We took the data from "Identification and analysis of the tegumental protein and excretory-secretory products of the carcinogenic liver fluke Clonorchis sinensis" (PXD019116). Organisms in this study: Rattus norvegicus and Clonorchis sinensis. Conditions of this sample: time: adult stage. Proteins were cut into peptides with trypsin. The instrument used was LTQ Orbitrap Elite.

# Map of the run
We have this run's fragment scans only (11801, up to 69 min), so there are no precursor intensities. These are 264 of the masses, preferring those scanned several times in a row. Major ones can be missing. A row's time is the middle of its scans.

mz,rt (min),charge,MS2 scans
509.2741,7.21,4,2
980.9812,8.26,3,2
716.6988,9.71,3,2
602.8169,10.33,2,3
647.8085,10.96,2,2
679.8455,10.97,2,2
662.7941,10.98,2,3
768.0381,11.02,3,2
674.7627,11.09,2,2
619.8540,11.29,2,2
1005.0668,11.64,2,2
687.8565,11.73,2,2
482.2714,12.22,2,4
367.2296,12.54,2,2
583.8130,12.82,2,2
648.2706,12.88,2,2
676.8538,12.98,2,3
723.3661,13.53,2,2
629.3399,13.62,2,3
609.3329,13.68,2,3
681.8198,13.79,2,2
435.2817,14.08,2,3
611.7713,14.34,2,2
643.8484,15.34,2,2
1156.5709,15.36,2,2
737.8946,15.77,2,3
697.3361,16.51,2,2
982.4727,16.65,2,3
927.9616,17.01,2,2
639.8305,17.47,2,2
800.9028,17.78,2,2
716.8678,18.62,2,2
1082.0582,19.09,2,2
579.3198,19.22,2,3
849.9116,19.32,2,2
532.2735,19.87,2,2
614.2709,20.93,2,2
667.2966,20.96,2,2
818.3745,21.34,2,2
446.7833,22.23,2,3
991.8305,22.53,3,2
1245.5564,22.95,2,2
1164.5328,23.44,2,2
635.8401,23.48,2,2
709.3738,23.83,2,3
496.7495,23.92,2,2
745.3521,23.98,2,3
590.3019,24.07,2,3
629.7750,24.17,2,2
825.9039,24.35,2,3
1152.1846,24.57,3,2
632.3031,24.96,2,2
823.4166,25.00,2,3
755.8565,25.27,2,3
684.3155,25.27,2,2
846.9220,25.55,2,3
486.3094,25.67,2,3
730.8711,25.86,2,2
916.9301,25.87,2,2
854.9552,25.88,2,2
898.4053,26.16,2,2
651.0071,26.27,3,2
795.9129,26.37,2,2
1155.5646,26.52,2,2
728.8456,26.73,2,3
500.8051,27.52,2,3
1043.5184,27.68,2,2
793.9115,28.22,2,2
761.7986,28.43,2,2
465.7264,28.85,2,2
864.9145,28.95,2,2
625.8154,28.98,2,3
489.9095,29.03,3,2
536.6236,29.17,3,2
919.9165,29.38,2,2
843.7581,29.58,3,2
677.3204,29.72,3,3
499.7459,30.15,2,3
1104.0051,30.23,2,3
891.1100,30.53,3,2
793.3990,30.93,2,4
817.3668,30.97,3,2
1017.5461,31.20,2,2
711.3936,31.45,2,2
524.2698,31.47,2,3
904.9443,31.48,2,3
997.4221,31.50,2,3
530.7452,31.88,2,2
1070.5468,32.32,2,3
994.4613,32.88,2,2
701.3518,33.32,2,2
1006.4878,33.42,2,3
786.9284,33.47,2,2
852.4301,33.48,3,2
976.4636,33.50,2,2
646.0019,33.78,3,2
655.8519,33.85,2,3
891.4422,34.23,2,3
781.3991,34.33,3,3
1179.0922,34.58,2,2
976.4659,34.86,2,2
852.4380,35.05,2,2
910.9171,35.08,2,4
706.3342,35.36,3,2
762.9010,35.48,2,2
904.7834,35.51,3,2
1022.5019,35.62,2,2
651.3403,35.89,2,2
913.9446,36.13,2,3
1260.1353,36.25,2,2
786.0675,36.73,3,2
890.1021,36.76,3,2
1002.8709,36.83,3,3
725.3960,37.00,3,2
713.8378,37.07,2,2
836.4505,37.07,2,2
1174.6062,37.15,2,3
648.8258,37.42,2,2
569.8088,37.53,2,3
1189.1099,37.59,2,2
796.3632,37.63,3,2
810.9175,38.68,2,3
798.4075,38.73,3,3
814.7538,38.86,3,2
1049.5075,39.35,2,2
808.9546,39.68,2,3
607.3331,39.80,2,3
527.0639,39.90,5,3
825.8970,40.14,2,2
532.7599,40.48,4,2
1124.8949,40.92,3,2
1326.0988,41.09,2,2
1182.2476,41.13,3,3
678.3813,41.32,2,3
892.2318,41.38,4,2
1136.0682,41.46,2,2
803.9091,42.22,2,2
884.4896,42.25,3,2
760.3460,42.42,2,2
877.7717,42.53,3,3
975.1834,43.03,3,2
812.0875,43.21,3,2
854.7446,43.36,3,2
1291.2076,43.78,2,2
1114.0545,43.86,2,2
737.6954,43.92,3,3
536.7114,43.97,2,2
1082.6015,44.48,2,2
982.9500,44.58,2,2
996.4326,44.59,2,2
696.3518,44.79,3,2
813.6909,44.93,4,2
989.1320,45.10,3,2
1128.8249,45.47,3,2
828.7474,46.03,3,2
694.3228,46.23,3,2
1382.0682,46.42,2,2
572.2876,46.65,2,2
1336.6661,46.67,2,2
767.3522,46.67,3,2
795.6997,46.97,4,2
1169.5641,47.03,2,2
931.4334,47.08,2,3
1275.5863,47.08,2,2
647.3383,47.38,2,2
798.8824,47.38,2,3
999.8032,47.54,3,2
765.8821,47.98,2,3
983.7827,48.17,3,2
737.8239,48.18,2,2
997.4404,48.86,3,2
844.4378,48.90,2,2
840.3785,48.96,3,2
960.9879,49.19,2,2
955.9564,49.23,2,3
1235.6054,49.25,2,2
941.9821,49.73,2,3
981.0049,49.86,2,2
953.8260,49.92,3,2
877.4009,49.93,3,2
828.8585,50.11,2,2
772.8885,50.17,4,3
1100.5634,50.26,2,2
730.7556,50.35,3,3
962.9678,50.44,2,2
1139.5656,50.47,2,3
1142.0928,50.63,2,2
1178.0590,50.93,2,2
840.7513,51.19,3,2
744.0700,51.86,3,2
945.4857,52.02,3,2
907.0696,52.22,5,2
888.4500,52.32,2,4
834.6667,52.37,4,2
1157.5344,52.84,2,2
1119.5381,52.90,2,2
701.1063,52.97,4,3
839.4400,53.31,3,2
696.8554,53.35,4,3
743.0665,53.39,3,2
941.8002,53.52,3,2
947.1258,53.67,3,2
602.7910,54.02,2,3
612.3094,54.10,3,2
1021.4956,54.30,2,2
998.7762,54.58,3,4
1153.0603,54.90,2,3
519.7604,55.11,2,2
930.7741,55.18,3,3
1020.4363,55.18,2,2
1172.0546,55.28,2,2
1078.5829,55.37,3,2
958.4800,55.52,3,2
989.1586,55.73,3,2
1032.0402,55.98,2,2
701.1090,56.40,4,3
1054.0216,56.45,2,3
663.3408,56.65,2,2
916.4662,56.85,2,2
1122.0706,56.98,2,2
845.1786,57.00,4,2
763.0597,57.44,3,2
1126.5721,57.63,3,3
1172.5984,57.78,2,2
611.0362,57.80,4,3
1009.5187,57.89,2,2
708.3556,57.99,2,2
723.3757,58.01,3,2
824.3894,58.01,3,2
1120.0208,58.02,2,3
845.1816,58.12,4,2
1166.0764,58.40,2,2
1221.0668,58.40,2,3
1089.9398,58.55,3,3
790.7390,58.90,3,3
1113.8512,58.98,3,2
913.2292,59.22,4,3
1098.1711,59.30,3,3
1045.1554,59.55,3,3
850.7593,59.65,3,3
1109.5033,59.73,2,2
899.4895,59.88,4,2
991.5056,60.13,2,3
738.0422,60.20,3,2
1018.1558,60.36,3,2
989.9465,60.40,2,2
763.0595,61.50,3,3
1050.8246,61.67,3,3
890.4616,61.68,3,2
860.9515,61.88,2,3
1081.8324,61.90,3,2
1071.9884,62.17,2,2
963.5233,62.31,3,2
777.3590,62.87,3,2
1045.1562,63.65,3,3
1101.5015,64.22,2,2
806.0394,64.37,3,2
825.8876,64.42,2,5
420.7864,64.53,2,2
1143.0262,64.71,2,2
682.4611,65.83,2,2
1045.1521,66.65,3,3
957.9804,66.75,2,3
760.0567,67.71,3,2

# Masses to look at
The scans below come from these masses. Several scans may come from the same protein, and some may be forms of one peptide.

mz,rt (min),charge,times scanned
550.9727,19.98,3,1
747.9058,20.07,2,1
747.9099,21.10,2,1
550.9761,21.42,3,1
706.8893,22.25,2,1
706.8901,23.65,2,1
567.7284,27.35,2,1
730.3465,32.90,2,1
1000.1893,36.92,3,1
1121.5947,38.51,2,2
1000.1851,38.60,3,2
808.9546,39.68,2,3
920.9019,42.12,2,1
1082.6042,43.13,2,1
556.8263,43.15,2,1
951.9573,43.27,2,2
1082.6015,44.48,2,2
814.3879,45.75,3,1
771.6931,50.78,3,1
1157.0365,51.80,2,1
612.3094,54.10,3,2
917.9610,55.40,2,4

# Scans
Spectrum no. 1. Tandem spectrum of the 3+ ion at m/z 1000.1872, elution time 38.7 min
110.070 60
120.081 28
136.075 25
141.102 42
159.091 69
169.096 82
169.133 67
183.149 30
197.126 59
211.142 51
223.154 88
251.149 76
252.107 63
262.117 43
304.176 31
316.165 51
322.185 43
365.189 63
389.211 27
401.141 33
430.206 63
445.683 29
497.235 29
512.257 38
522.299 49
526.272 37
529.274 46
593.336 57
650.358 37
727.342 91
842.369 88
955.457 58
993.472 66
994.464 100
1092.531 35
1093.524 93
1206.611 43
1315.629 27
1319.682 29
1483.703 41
Explained peaks:
  389.21 y4
  526.27 y5 +H
  727.34 y8 +GGS
  842.37 y9 +N[+0.9840]
  955.46 y10 +I
  1315.63 y13 +FNV
  251.15 b2 +HI
  322.19 b3 +A
  522.30 b5 +SL
  593.34 b6 +A
  650.36 b7 +G
  993.47 b10 +NND
  497.24 b10 2+
  1092.53 b11 +V
  304.18 b3-H2O
  223.15 a2
  141.10 internal PA-CO
  169.10 internal PA
  169.13 internal PV-CO
  183.15 internal LP-CO
  197.13 internal PV
  211.14 internal LP
  262.12 internal FN
  316.17 internal PAF
  401.14 internal GNND
  430.21 internal PAFN
  529.27 internal PAFNV
  110.07 Imm-H
  120.08 Imm-F
Rank 1: HIASLAGNNDVILPVPAFNVIN[+0.9840]GGSHAGNK with an M+1 precursor [0.90]
From: Enolase (CSKR_100503, A0A8T1M165)

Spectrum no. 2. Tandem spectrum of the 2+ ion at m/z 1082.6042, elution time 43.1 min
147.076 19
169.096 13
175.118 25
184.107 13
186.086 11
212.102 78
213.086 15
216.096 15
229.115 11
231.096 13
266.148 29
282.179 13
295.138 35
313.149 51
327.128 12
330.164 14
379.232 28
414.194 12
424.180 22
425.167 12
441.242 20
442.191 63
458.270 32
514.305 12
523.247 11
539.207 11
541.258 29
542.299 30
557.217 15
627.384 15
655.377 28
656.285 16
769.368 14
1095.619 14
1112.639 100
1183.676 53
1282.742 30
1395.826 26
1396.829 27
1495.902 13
Explained peaks:
  175.12 y1 +R
  458.27 y4 +PSV
  1112.64 y10
  1183.68 y11 +A
  1282.74 y12 +V
  1395.83 y13 +L
  229.12 b2 +ID
  541.26 b5 +PNT
  769.37 b7 +EV
  441.24 y4-NH3
  1095.62 y10-NH3
  523.25 b5-H2O
  266.15 internal APP
  282.18 internal PAL
  295.14 internal PNT-H2O
  313.15 internal PNT
  327.13 internal DPN
  330.16 internal TEV
  379.23 internal PPAL
  442.19 internal PNTE
  655.38 internal PPALYL
  1396.83 y13 isotope
Rank 1: IDPNTEVLVAPPALYLPSVR [0.90]
From: Triosephosphate isomerase (CSKR_103624, A0A8T1LZ32)

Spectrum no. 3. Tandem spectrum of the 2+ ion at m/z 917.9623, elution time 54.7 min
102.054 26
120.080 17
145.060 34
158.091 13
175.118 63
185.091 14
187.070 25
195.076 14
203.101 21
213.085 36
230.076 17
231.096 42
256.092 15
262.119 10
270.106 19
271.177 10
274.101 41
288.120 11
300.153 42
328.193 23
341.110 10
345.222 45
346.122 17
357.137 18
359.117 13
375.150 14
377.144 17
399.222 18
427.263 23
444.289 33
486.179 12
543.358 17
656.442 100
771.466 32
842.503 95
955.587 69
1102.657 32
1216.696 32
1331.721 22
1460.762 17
Explained peaks:
  175.12 y1 +R
  345.22 y3 +GL
  444.29 y4 +V
  543.36 y5 +V
  656.44 y6 +L
  771.47 y7 +D
  842.50 y8 +A
  955.59 y9 +I
  1102.66 y10 +F
  1216.70 y11 +N
  1331.72 y12 +D
  1460.76 y13 +E
  145.06 b2 +SG
  274.10 b3 +E
  375.15 b4 +T
  158.09 y1-NH3
  271.18 y2-NH3
  328.19 y3-NH3
  427.26 y4-NH3
  256.09 b3-H2O
  357.14 b4-H2O
  486.18 b5-H2O
  187.07 internal GE
  203.10 internal ET-CO
  213.09 internal ET-H2O
  230.08 internal DN
  231.10 internal ET
  262.12 internal NF
  300.15 internal IAD
  341.11 internal EDN-H2O
  346.12 internal TED
  359.12 internal EDN
  377.14 internal DNF
  399.22 internal ADLV
  102.05 Imm-E
  120.08 Imm-F
Rank 1: SGETEDNFIADLVVGLR [0.99]
From: Enolase (CSKR_100503, A0A8T1M165)

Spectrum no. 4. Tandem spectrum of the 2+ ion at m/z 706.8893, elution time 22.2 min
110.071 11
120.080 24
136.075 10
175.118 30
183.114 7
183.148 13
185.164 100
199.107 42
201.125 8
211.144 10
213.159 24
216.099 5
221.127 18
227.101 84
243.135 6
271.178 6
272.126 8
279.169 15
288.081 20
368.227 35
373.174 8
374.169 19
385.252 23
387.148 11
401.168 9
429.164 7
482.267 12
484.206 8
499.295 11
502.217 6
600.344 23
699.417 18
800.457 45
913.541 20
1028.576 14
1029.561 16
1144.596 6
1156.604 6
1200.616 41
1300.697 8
Explained peaks:
  175.12 y1 +R
  385.25 y3 +PI
  499.30 y4 +N
  600.34 y5 +T
  699.42 y6 +V
  800.46 y7 +T
  913.54 y8 +L
  1028.58 y9 +D
  1200.62 y11 +GD
  213.16 b2 +IV
  271.18 y2-NH3
  368.23 y3-NH3
  482.27 y4-NH3
  185.16 a2
  183.15 internal PI-CO
  211.14 internal PI
  288.08 internal GDD
  387.15 internal VGDD
Rank 1: IVGDDLTVTNPIR [0.99]
From: Enolase (CSKR_100503, A0A8T1M165)

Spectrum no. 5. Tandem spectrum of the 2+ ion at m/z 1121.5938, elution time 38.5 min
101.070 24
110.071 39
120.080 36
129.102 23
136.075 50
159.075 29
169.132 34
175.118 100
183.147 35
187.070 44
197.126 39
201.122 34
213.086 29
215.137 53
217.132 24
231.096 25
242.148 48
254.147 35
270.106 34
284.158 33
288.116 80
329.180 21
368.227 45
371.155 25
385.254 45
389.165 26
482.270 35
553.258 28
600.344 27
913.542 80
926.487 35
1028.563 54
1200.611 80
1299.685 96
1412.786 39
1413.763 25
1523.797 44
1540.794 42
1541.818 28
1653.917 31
Against scan 4, the neutral mass is about 829.41 Da heavier. Recurring here: that scan's y1, y3, y5, y8, y9 and y11.
Explained peaks:
  175.12 y1 +R
  385.25 y3 +PI
  600.34 y5 +TN
  913.54 y8 +LTV
  1028.56 y9 +D
  1200.61 y11 +GD
  1299.69 y12 +V
  1412.79 y13 +I
  1653.92 y15 +IQ
  215.14 b2 +LT
  368.23 y3-NH3
  482.27 y4-NH3
  1523.80 y14-NH3
  197.13 b2-H2O
  254.15 b3-H2O
  926.49 b9-NH3
  159.08 internal TG
  187.07 internal GE
  201.12 internal SI
  213.09 internal ET-H2O
  231.10 internal ET
  242.15 internal IQ
  270.11 internal TGE-H2O
  288.12 internal TGE
  329.18 internal SIQ
  389.17 internal TGET
  101.07 Imm-Q
Rank 1: LTGETSIQIVGDDLTVTNPIR [0.99]
From: Enolase (CSKR_100503, A0A8T1M165)

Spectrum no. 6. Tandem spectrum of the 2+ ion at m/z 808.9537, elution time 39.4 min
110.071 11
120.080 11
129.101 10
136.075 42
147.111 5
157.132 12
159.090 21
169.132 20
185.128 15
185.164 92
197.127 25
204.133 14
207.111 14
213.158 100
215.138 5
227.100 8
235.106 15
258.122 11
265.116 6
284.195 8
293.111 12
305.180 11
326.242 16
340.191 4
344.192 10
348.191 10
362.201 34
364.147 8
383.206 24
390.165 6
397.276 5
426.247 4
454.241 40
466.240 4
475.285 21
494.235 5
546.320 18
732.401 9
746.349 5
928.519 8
Explained peaks:
  147.11 y1 +K
  204.13 y2 +G
  305.18 y3 +T
  362.20 y4 +G
  475.29 y5 +I
  546.32 y6 +A
  732.40 y7 +W
  928.52 y9 +PV
  213.16 b2 +IV
  326.24 b3 +I
  397.28 b4 +A
  129.10 y1-H2O
  344.19 y4-H2O
  185.16 a2
  157.13 internal IA-CO
  169.13 internal PV-CO
  185.13 internal IA
  197.13 internal PV
  207.11 internal AY-CO
  227.10 internal EP
  235.11 internal AY
  258.12 internal WA
  265.12 internal YE-CO
  284.20 internal VIA
  293.11 internal YE
  348.19 internal IAY
  364.15 internal AYE
  383.21 internal PVW
  390.17 internal YEP
  454.24 internal PVWA
  136.08 Imm-Y
  159.09 Imm-W
Rank 1: IVIAYEPVWAIGTGK [0.99]
From: Triosephosphate isomerase (CSKR_103624, A0A8T1LZ32)

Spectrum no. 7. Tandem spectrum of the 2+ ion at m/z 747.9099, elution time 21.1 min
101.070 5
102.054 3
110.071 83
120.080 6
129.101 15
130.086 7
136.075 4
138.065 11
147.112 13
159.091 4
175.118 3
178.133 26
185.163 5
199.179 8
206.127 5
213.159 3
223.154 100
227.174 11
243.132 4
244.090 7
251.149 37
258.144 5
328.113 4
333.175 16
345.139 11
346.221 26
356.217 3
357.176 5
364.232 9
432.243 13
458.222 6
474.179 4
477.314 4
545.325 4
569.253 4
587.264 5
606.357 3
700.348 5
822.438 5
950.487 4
Explained peaks:
  147.11 y1 +K
  333.18 y3 +GE
  432.24 y4 +V
  545.33 y5 +L
  251.15 b2 +HI
  364.23 b3 +L
  477.31 b4 +L
  606.36 b5 +E
  822.44 b7 +TD
  950.49 b8 +Q
  129.10 y1-H2O
  130.09 y1-NH3
  258.14 y2-H2O
  346.22 b3-H2O
  223.15 a2
  185.16 internal LV-CO
  199.18 internal IL-CO
  213.16 internal LV
  227.17 internal IL
  243.13 internal LE
  244.09 internal DQ
  345.14 internal TDQ
  356.22 internal LLE
  357.18 internal DQL
  458.22 internal TDQL
  474.18 internal ETDQ
  101.07 Imm-Q
  102.05 Imm-E
  110.07 Imm-H
Rank 1: HILLETDQLVGEK [0.99]
From: Triosephosphate isomerase (CSKR_103624, A0A8T1LZ32)

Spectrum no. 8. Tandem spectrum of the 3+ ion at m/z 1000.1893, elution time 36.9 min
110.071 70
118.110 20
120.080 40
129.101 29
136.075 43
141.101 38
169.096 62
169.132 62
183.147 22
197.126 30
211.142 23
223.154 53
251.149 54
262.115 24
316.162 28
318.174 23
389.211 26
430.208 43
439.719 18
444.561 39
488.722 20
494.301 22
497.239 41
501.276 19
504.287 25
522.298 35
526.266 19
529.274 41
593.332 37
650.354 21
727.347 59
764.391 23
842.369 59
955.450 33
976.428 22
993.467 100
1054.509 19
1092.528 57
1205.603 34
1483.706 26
Explained peaks:
  318.17 y3 +GNK
  389.21 y4 +A
  526.27 y5 +H
  727.35 y8 +GGS
  842.37 y9 +N[+0.9840]
  955.45 y10 +I
  1054.51 y11 +V
  1483.71 y15
  251.15 b2 +HI
  522.30 b5 +ASL
  593.33 b6 +A
  650.35 b7 +G
  764.39 b8 +N
  439.72 b9 2+ +N
  993.47 b10 +D
  497.24 b10 2+
  1092.53 b11 +V
  1205.60 b12 +I
  129.10 y1-H2O
  504.29 b5-H2O
  976.43 b10-NH3
  488.72 b10-NH3 2+
  223.15 a2
  494.30 a5
  141.10 internal PA-CO
  169.10 internal PA
  169.13 internal PV-CO
  183.15 internal LP-CO
  197.13 internal PV
  211.14 internal LP
  262.12 internal FN
  316.16 internal PAF
  529.27 internal PAFNV
  110.07 Imm-H
  120.08 Imm-F
Rank 1: HIASLAGNNDVILPVPAFNVIN[+0.9840]GGSHAGNK with an M+1 precursor [0.90]
From: Enolase (CSKR_100503, A0A8T1M165)

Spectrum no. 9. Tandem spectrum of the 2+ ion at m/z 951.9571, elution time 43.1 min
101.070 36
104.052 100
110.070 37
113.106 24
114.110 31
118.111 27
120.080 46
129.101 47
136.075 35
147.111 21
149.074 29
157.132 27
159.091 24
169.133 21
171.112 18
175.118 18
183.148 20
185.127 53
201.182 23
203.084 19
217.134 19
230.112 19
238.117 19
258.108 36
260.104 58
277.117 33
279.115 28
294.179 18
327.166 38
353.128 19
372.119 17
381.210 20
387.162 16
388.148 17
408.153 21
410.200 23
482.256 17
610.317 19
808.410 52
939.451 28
Explained peaks:
  147.11 y1 +K
  294.18 y2 +F
  381.21 y3 +S
  482.26 y4 +T
  610.32 y6 +GA
  808.41 y8 +PT
  939.45 y9 +M
  185.13 b2 +LA
  129.10 y1-H2O
  157.13 a2
  230.11 internal TGA
  327.17 internal PTGA
  408.15 internal EFM
  101.07 Imm-Q
  104.05 Imm-M
  120.08 Imm-F
Rank 1: LAMQEFMIMPTGATSFK [0.99]
From: Enolase (CSKR_100503, A0A8T1M165)

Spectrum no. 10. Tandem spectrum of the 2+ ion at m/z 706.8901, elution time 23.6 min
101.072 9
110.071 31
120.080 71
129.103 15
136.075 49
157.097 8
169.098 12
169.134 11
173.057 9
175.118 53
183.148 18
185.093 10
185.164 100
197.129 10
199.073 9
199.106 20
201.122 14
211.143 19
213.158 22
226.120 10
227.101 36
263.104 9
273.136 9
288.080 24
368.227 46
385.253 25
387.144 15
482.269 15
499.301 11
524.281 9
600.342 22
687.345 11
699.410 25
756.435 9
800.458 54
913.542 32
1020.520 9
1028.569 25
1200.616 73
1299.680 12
The same precursor as scan 4. Recurring here: that scan's y3, y4, y5, y6, y7, y8, y9 and y11.
Explained peaks:
  175.12 y1 +R
  385.25 y3 +PI
  499.30 y4 +N
  600.34 y5 +T
  699.41 y6 +V
  800.46 y7 +T
  913.54 y8 +L
  1028.57 y9 +D
  1200.62 y11 +GD
  1299.68 y12 +V
  213.16 b2 +IV
  368.23 y3-NH3
  482.27 y4-NH3
  185.16 a2
  129.10 internal VG-CO
  157.10 internal VG
  183.15 internal PI-CO
  201.12 internal TV
  211.14 internal PI
  288.08 internal GDD
Rank 1: IVGDDLTVTNPIR [0.99]
From: Enolase (CSKR_100503, A0A8T1M165)

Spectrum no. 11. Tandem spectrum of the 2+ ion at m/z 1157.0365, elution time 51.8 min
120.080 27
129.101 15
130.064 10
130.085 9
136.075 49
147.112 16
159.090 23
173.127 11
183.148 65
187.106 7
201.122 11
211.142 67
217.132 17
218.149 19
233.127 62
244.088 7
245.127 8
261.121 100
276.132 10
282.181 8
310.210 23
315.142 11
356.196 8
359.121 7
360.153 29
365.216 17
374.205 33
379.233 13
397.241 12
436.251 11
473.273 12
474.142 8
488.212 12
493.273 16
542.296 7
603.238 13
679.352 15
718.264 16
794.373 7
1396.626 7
Explained peaks:
  147.11 y1 +K
  218.15 y2 +A
  365.22 y3 +F
  436.25 y4 +A
  493.27 y5 +G
  679.35 y6 +W
  794.37 y7 +D
  261.12 b2 +YP
  374.21 b3 +I
  473.27 b4 +V
  129.10 y1-H2O
  130.09 y1-NH3
  201.12 y2-NH3
  356.20 b3-H2O
  542.30 b5-H2O
  233.13 a2
  183.15 internal PI-CO
  187.11 internal VS
  211.14 internal PI
  217.13 internal PF-CO
  245.13 internal PF
  276.13 internal GAF
  310.21 internal PIV
  315.14 internal WGA
  360.15 internal DPF
  397.24 internal PIVS
  474.14 internal DQDD
  488.21 internal PFDQ
  603.24 internal PFDQD
  718.26 internal PFDQDD
  120.08 Imm-F
  136.08 Imm-Y
  159.09 Imm-W
Rank 1: YPIVSIEDPFDQDDWGAFAK [0.99]
From: Enolase (CSKR_100503, A0A8T1M165)

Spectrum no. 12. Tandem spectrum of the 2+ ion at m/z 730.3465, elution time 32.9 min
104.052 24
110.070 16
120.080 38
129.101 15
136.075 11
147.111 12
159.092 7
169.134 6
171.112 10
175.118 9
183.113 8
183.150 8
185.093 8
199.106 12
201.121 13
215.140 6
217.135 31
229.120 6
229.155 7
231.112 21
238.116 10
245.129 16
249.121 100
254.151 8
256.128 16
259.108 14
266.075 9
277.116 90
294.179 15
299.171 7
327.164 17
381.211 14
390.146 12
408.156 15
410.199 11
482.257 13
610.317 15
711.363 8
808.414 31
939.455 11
Compared with scan 9, the neutral mass is about 443.22 Da lighter. The peaks in common include that scan's y1, y2, y3, y4, y6, y8 and y9.
Explained peaks:
  147.11 y1 +K
  294.18 y2 +F
  381.21 y3 +S
  482.26 y4 +T
  610.32 y6 +GA
  711.36 y7 +T
  808.41 y8 +P
  939.46 y9 +M
  277.12 b2 +EF
  408.16 b3 +M
  129.10 y1-H2O
  259.11 b2-H2O
  390.15 b3-H2O
  249.12 a2
  171.11 internal PT-CO
  199.11 internal PT
  217.14 internal MI-CO
  238.12 internal PTG-H2O
  245.13 internal MI
  256.13 internal PTG
  327.16 internal PTGA
  104.05 Imm-M
  120.08 Imm-F
Rank 1: EFMIMPTGATSFK [0.99]
From: Enolase (CSKR_100503, A0A8T1M165)

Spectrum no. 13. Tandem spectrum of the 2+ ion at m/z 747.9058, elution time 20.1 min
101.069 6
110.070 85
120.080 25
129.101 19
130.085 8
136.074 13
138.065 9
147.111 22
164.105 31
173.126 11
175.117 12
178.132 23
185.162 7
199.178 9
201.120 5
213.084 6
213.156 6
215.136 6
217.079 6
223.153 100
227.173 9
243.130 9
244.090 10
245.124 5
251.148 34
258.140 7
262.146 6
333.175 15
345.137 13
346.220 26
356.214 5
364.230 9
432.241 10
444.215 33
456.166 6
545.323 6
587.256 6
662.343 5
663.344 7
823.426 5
Same precursor as scan 7. Recurring here: scan 7's b2, b3, y1, y3, y4 and y5.
Explained peaks:
  147.11 y1 +K
  333.18 y3 +GE
  432.24 y4 +V
  545.32 y5 +L
  251.15 b2 +HI
  364.23 b3 +L
  129.10 y1-H2O
  130.09 y1-NH3
  258.14 y2-H2O
  346.22 b3-H2O
  223.15 a2
  185.16 internal LV-CO
  199.18 internal IL-CO
  213.16 internal LV
  215.14 internal LE-CO
  217.08 internal TD
  227.17 internal IL
  243.13 internal LE
  244.09 internal DQ
  345.14 internal TDQ
  356.21 internal LLE
  101.07 Imm-Q
  110.07 Imm-H
Rank 1: HILLETDQLVGEK [0.90]
From: Triosephosphate isomerase (CSKR_103624, A0A8T1LZ32)

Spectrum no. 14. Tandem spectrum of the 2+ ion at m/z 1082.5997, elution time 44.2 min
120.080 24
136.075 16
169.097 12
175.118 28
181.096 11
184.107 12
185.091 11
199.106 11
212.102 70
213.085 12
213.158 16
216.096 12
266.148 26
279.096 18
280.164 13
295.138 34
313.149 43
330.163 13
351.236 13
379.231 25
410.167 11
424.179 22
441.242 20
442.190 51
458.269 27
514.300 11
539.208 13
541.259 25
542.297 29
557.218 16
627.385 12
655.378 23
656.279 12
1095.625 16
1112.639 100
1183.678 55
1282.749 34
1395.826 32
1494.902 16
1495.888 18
Same precursor as scan 2. Recurring here: scan 2's b5, y1, y4, y10, y11, y12 and y13.
Explained peaks:
  175.12 y1 +R
  458.27 y4 +PSV
  1112.64 y10
  1183.68 y11 +A
  1282.75 y12 +V
  1395.83 y13 +L
  1494.90 y14 +V
  541.26 b5
  441.24 y4-NH3
  266.15 internal APP
  295.14 internal PNT-H2O
  313.15 internal PNT
  330.16 internal TEV
  379.23 internal PPAL
  442.19 internal PNTE
  542.30 internal PPALY
  655.38 internal PPALYL
  136.08 Imm-Y
Rank 1: IDPNTEVLVAPPALYLPSVR [0.90]
From: Triosephosphate isomerase (CSKR_103624, A0A8T1LZ32)

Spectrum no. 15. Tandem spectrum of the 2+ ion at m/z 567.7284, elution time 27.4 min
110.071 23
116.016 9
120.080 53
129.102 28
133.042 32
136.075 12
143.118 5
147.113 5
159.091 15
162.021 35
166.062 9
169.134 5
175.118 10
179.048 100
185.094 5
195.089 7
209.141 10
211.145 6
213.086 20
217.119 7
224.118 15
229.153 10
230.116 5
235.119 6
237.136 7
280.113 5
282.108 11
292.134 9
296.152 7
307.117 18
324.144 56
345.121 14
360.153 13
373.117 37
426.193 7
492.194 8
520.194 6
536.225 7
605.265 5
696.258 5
Explained peaks:
  179.05 y1 +C[+57.0215]
  292.13 y2 +L
  324.14 b2 +WH
  536.23 b4 +PD
  696.26 b5 +C[+57.0215]
  296.15 a2
  185.09 internal PD-CO
  213.09 internal PD
  235.12 internal HP
  373.12 internal PDC[+57.0215]
  110.07 Imm-H
  120.08 Imm-F
  133.04 Imm-C(cam)
  159.09 Imm-W
Rank 1: WHPDC[+57.0215]FLC[+57.0215] [0.99]
From: Four and a half LIM domains protein 3 (CLF_102163, G7Y7E2)

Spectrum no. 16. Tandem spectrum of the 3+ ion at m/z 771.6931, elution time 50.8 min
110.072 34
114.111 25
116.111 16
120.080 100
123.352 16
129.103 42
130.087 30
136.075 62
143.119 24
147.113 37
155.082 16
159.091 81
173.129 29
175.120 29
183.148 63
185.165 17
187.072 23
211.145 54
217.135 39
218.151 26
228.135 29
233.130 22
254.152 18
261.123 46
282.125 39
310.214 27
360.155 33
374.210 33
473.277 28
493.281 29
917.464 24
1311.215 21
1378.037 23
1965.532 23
Same neutral mass as scan 11, in a different charge state. Recurring here: that scan's b2, b3, b4, y1, y2 and y5.
Explained peaks:
  147.11 y1 +K
  218.15 y2 +A
  493.28 y5 +GAF
  261.12 b2 +YP
  374.21 b3 +I
  473.28 b4 +V
  917.46 b8
  129.10 y1-H2O
  130.09 y1-NH3
  233.13 a2
  183.15 internal PI-CO
  211.15 internal PI
  310.21 internal PIV
  360.16 internal DPF
  120.08 Imm-F
  136.08 Imm-Y
  159.09 Imm-W
Rank 1: YPIVSIEDPFDQDDWGAFAK [0.90]
From: Enolase (CSKR_100503, A0A8T1M165)

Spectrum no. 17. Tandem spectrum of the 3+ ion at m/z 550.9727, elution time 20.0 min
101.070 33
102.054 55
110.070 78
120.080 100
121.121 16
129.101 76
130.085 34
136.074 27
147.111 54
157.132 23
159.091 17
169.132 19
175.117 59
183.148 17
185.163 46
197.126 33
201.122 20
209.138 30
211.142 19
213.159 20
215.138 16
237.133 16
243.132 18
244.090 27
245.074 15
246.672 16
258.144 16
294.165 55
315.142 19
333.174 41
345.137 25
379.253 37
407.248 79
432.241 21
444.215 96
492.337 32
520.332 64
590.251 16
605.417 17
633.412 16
Against scan 7, this peptide measures about 156.09 Da heavier. The peaks in common include that scan's y1, y3 and y4. Moved by the same mass: that scan's b2 to 407.25 (b3 here), b3 to 520.33 (b4 here), b4 to 633.41 (b5 here).
Explained peaks:
  147.11 y1 +K
  333.17 y3 +GE
  432.24 y4 +V
  294.17 b2 +RH
  407.25 b3 +I
  520.33 b4 +L
  633.41 b5 +L
  129.10 y1-H2O
  130.09 y1-NH3
  258.14 y2-H2O
  379.25 a3
  492.34 a4
  605.42 a5
  345.14 internal TDQ
  101.07 Imm-Q
  102.05 Imm-E
  110.07 Imm-H
Rank 1: RHILLETDQLVGEK [0.90]
From: Triosephosphate isomerase (CSKR_103624, A0A8T1LZ32)

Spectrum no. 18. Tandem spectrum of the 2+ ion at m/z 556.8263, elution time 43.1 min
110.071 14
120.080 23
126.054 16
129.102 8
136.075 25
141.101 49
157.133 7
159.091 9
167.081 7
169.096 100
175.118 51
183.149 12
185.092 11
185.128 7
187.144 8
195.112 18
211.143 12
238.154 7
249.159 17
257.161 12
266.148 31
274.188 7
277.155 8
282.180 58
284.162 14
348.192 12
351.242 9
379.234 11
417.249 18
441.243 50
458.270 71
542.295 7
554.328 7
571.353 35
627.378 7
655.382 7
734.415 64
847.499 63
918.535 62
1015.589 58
Explained peaks:
  175.12 y1 +R
  274.19 y2 +V
  458.27 y4 +PS
  571.35 y5 +L
  734.42 y6 +Y
  847.50 y7 +L
  918.54 y8 +A
  1015.59 y9 +P
  195.11 b2 +PP
  266.15 b3 +A
  379.23 b4 +L
  542.30 b5 +Y
  655.38 b6 +L
  257.16 y2-NH3
  441.24 y4-NH3
  554.33 y5-NH3
  238.15 a3
  141.10 internal PA-CO
  157.13 internal AL-CO
  167.08 internal PS-H2O
  169.10 internal PA
  183.15 internal LP-CO
  185.09 internal PS
  185.13 internal AL
  211.14 internal LP
  249.16 internal LY-CO
  277.16 internal LY
  282.18 internal PAL
  348.19 internal ALY
  136.08 Imm-Y
Rank 1: PPALYLPSVR [0.99]
From: Triosephosphate isomerase (CSKR_103624, A0A8T1LZ32)

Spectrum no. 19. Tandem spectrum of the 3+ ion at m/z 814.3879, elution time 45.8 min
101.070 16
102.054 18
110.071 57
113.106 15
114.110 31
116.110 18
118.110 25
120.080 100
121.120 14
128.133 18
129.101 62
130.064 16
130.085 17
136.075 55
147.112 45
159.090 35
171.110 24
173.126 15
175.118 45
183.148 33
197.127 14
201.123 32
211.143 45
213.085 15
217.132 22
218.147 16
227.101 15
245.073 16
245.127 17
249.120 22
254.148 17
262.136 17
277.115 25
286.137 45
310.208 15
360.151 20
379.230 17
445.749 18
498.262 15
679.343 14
Explained peaks:
  147.11 y1 +K
  218.15 y2 +A
  679.34 y6
  129.10 y1-H2O
  130.09 y1-NH3
  201.12 y2-NH3
  101.07 Imm-Q
  102.05 Imm-E
  120.08 Imm-F
  136.08 Imm-Y
  159.09 Imm-W
Rank 1: KYPIVSIEDPFDQDDWGAFAK [0.25]
From: Enolase (CSKR_100503, A0A8T1M165), if the peptide is right

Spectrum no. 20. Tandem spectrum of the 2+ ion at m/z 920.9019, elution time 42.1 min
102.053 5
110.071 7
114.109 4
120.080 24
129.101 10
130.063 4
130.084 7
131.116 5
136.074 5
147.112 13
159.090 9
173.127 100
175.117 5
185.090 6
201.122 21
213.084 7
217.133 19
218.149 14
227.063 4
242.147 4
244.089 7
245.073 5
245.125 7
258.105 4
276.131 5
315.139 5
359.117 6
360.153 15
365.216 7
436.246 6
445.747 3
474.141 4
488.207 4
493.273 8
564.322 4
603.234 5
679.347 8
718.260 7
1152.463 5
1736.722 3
Compared with scan 16, the neutral mass is about 472.27 Da lighter. The peaks in common include scan 16's y1, y2 and y5.
Explained peaks:
  147.11 y1 +K
  218.15 y2 +A
  365.22 y3 +F
  493.27 y5 +GA
  679.35 y6 +W
  201.12 b2 +SI
  129.10 y1-H2O
  130.08 y1-NH3
  1736.72 y15-NH3
  173.13 a2
  185.09 internal DP-CO
  213.08 internal DP
  217.13 internal PF-CO
  244.09 internal DQ
  245.13 internal PF
  276.13 internal GAF
  359.12 internal DQD
  360.15 internal DPF
  474.14 internal DQDD
  488.21 internal PFDQ
  603.23 internal PFDQD
  718.26 internal PFDQDD
  102.05 Imm-E
  120.08 Imm-F
  159.09 Imm-W
Rank 1: SIEDPFDQDDWGAFAK [0.90]
From: Enolase (CSKR_100503, A0A8T1M165)

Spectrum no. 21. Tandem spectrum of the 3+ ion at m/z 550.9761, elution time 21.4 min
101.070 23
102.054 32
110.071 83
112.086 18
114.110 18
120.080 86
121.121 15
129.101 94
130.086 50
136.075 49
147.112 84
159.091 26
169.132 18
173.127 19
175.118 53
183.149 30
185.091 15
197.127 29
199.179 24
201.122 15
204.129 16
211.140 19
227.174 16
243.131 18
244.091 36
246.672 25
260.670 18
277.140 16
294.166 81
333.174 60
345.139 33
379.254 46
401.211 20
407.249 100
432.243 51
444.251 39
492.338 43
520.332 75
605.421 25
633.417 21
The same precursor as scan 17. Shared peaks include that scan's b2, b3, b4, b5, y1, y3 and y4.
Explained peaks:
  147.11 y1 +K
  333.17 y3 +GE
  432.24 y4 +V
  294.17 b2 +RH
  407.25 b3 +I
  204.13 b3 2+
  520.33 b4 +L
  260.67 b4 2+
  633.42 b5 +L
  129.10 y1-H2O
  130.09 y1-NH3
  277.14 b2-NH3
  379.25 a3
  492.34 a4
  605.42 a5
  199.18 internal IL-CO
  227.17 internal IL
  243.13 internal LE
  244.09 internal DQ
  345.14 internal TDQ
  101.07 Imm-Q
  102.05 Imm-E
  110.07 Imm-H
  112.09 Imm-R-NH3
Rank 1: RHILLETDQLVGEK [0.99]
From: Triosephosphate isomerase (CSKR_103624, A0A8T1LZ32)

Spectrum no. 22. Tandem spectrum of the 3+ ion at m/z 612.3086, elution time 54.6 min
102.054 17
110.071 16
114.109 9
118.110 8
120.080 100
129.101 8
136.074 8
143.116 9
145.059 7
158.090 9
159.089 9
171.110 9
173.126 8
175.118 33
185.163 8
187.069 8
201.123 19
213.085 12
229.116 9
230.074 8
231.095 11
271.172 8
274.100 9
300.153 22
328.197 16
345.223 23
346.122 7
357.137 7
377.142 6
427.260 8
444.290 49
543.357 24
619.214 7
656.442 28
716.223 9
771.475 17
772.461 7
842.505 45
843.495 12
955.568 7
The same neutral mass as scan 3, at another charge and at about the same time. The peaks in common include scan 3's b3, y1, y3, y4, y5, y6, y7 and y8.
Explained peaks:
  175.12 y1 +R
  345.22 y3 +GL
  444.29 y4 +V
  543.36 y5 +V
  656.44 y6 +L
  771.48 y7 +D
  842.51 y8 +A
  145.06 b2 +SG
  274.10 b3 +E
  619.21 b6 +TED
  158.09 y1-NH3
  271.17 y2-NH3
  328.20 y3-NH3
  427.26 y4-NH3
  357.14 b4-H2O
  716.22 b7-NH3
  143.12 internal GL-CO
  171.11 internal GL
  187.07 internal GE
  201.12 internal DL-CO
  213.09 internal ET-H2O
  229.12 internal DL
  230.07 internal DN
  231.10 internal ET
  300.15 internal IAD
  346.12 internal TED
  377.14 internal DNF
  102.05 Imm-E
  120.08 Imm-F
Rank 1: SGETEDNFIADLVVGLR [0.99]
From: Enolase (CSKR_100503, A0A8T1M165)

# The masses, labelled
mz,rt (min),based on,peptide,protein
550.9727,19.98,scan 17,RHILLETDQLVGEK,Triosephosphate isomerase (A0A8T1LZ32)
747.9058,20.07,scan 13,HILLETDQLVGEK,Triosephosphate isomerase (A0A8T1LZ32)
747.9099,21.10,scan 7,HILLETDQLVGEK,Triosephosphate isomerase (A0A8T1LZ32)
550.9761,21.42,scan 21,RHILLETDQLVGEK,Triosephosphate isomerase (A0A8T1LZ32)
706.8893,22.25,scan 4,IVGDDLTVTNPIR,Enolase (A0A8T1M165)
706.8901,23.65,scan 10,IVGDDLTVTNPIR,Enolase (A0A8T1M165)
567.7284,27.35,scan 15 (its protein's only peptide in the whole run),WHPDC[+57.0215]FLC[+57.0215],Four and a half LIM domains protein 3 (G7Y7E2) (rests on one peptide)
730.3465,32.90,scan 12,EFMIMPTGATSFK,Enolase (A0A8T1M165)
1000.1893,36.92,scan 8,HIASLAGNNDVILPVPAFNVIN[+0.9840]GGSHAGNK with an M+1 precursor,Enolase (A0A8T1M165)
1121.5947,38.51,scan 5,LTGETSIQIVGDDLTVTNPIR,Enolase (A0A8T1M165)
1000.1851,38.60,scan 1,HIASLAGNNDVILPVPAFNVIN[+0.9840]GGSHAGNK with an M+1 precursor,Enolase (A0A8T1M165)
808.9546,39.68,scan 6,IVIAYEPVWAIGTGK,Triosephosphate isomerase (A0A8T1LZ32)
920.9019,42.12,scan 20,SIEDPFDQDDWGAFAK,Enolase (A0A8T1M165)
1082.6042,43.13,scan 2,IDPNTEVLVAPPALYLPSVR,Triosephosphate isomerase (A0A8T1LZ32)
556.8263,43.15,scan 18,PPALYLPSVR,Triosephosphate isomerase (A0A8T1LZ32)
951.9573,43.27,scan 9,LAMQEFMIMPTGATSFK,Enolase (A0A8T1M165)
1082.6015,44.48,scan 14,IDPNTEVLVAPPALYLPSVR,Triosephosphate isomerase (A0A8T1LZ32)
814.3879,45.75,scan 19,KYPIVSIEDPFDQDDWGAFAK (only a guess),"Enolase (A0A8T1M165), if the peptide is right"
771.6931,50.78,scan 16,YPIVSIEDPFDQDDWGAFAK,Enolase (A0A8T1M165)
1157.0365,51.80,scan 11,YPIVSIEDPFDQDDWGAFAK,Enolase (A0A8T1M165)
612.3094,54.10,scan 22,SGETEDNFIADLVVGLR,Enolase (A0A8T1M165)
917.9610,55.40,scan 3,SGETEDNFIADLVVGLR,Enolase (A0A8T1M165)

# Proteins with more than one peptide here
- Scans 1, 3, 4, 5, 8, 9, 10, 11, 12, 16, 20 and 22: 8 peptides of Enolase (CSKR_100503, A0A8T1M165). These scans cover residues 132-178, 287-327 and 373-389 of its 431 residues. Scan 19 may belong here too.
- Scans 2, 6, 7, 13, 14, 17, 18 and 21: 5 peptides of Triosephosphate isomerase (CSKR_103624, A0A8T1LZ32). These scans cover residues 34-53, 100-113 and 164-178 of its 252 residues.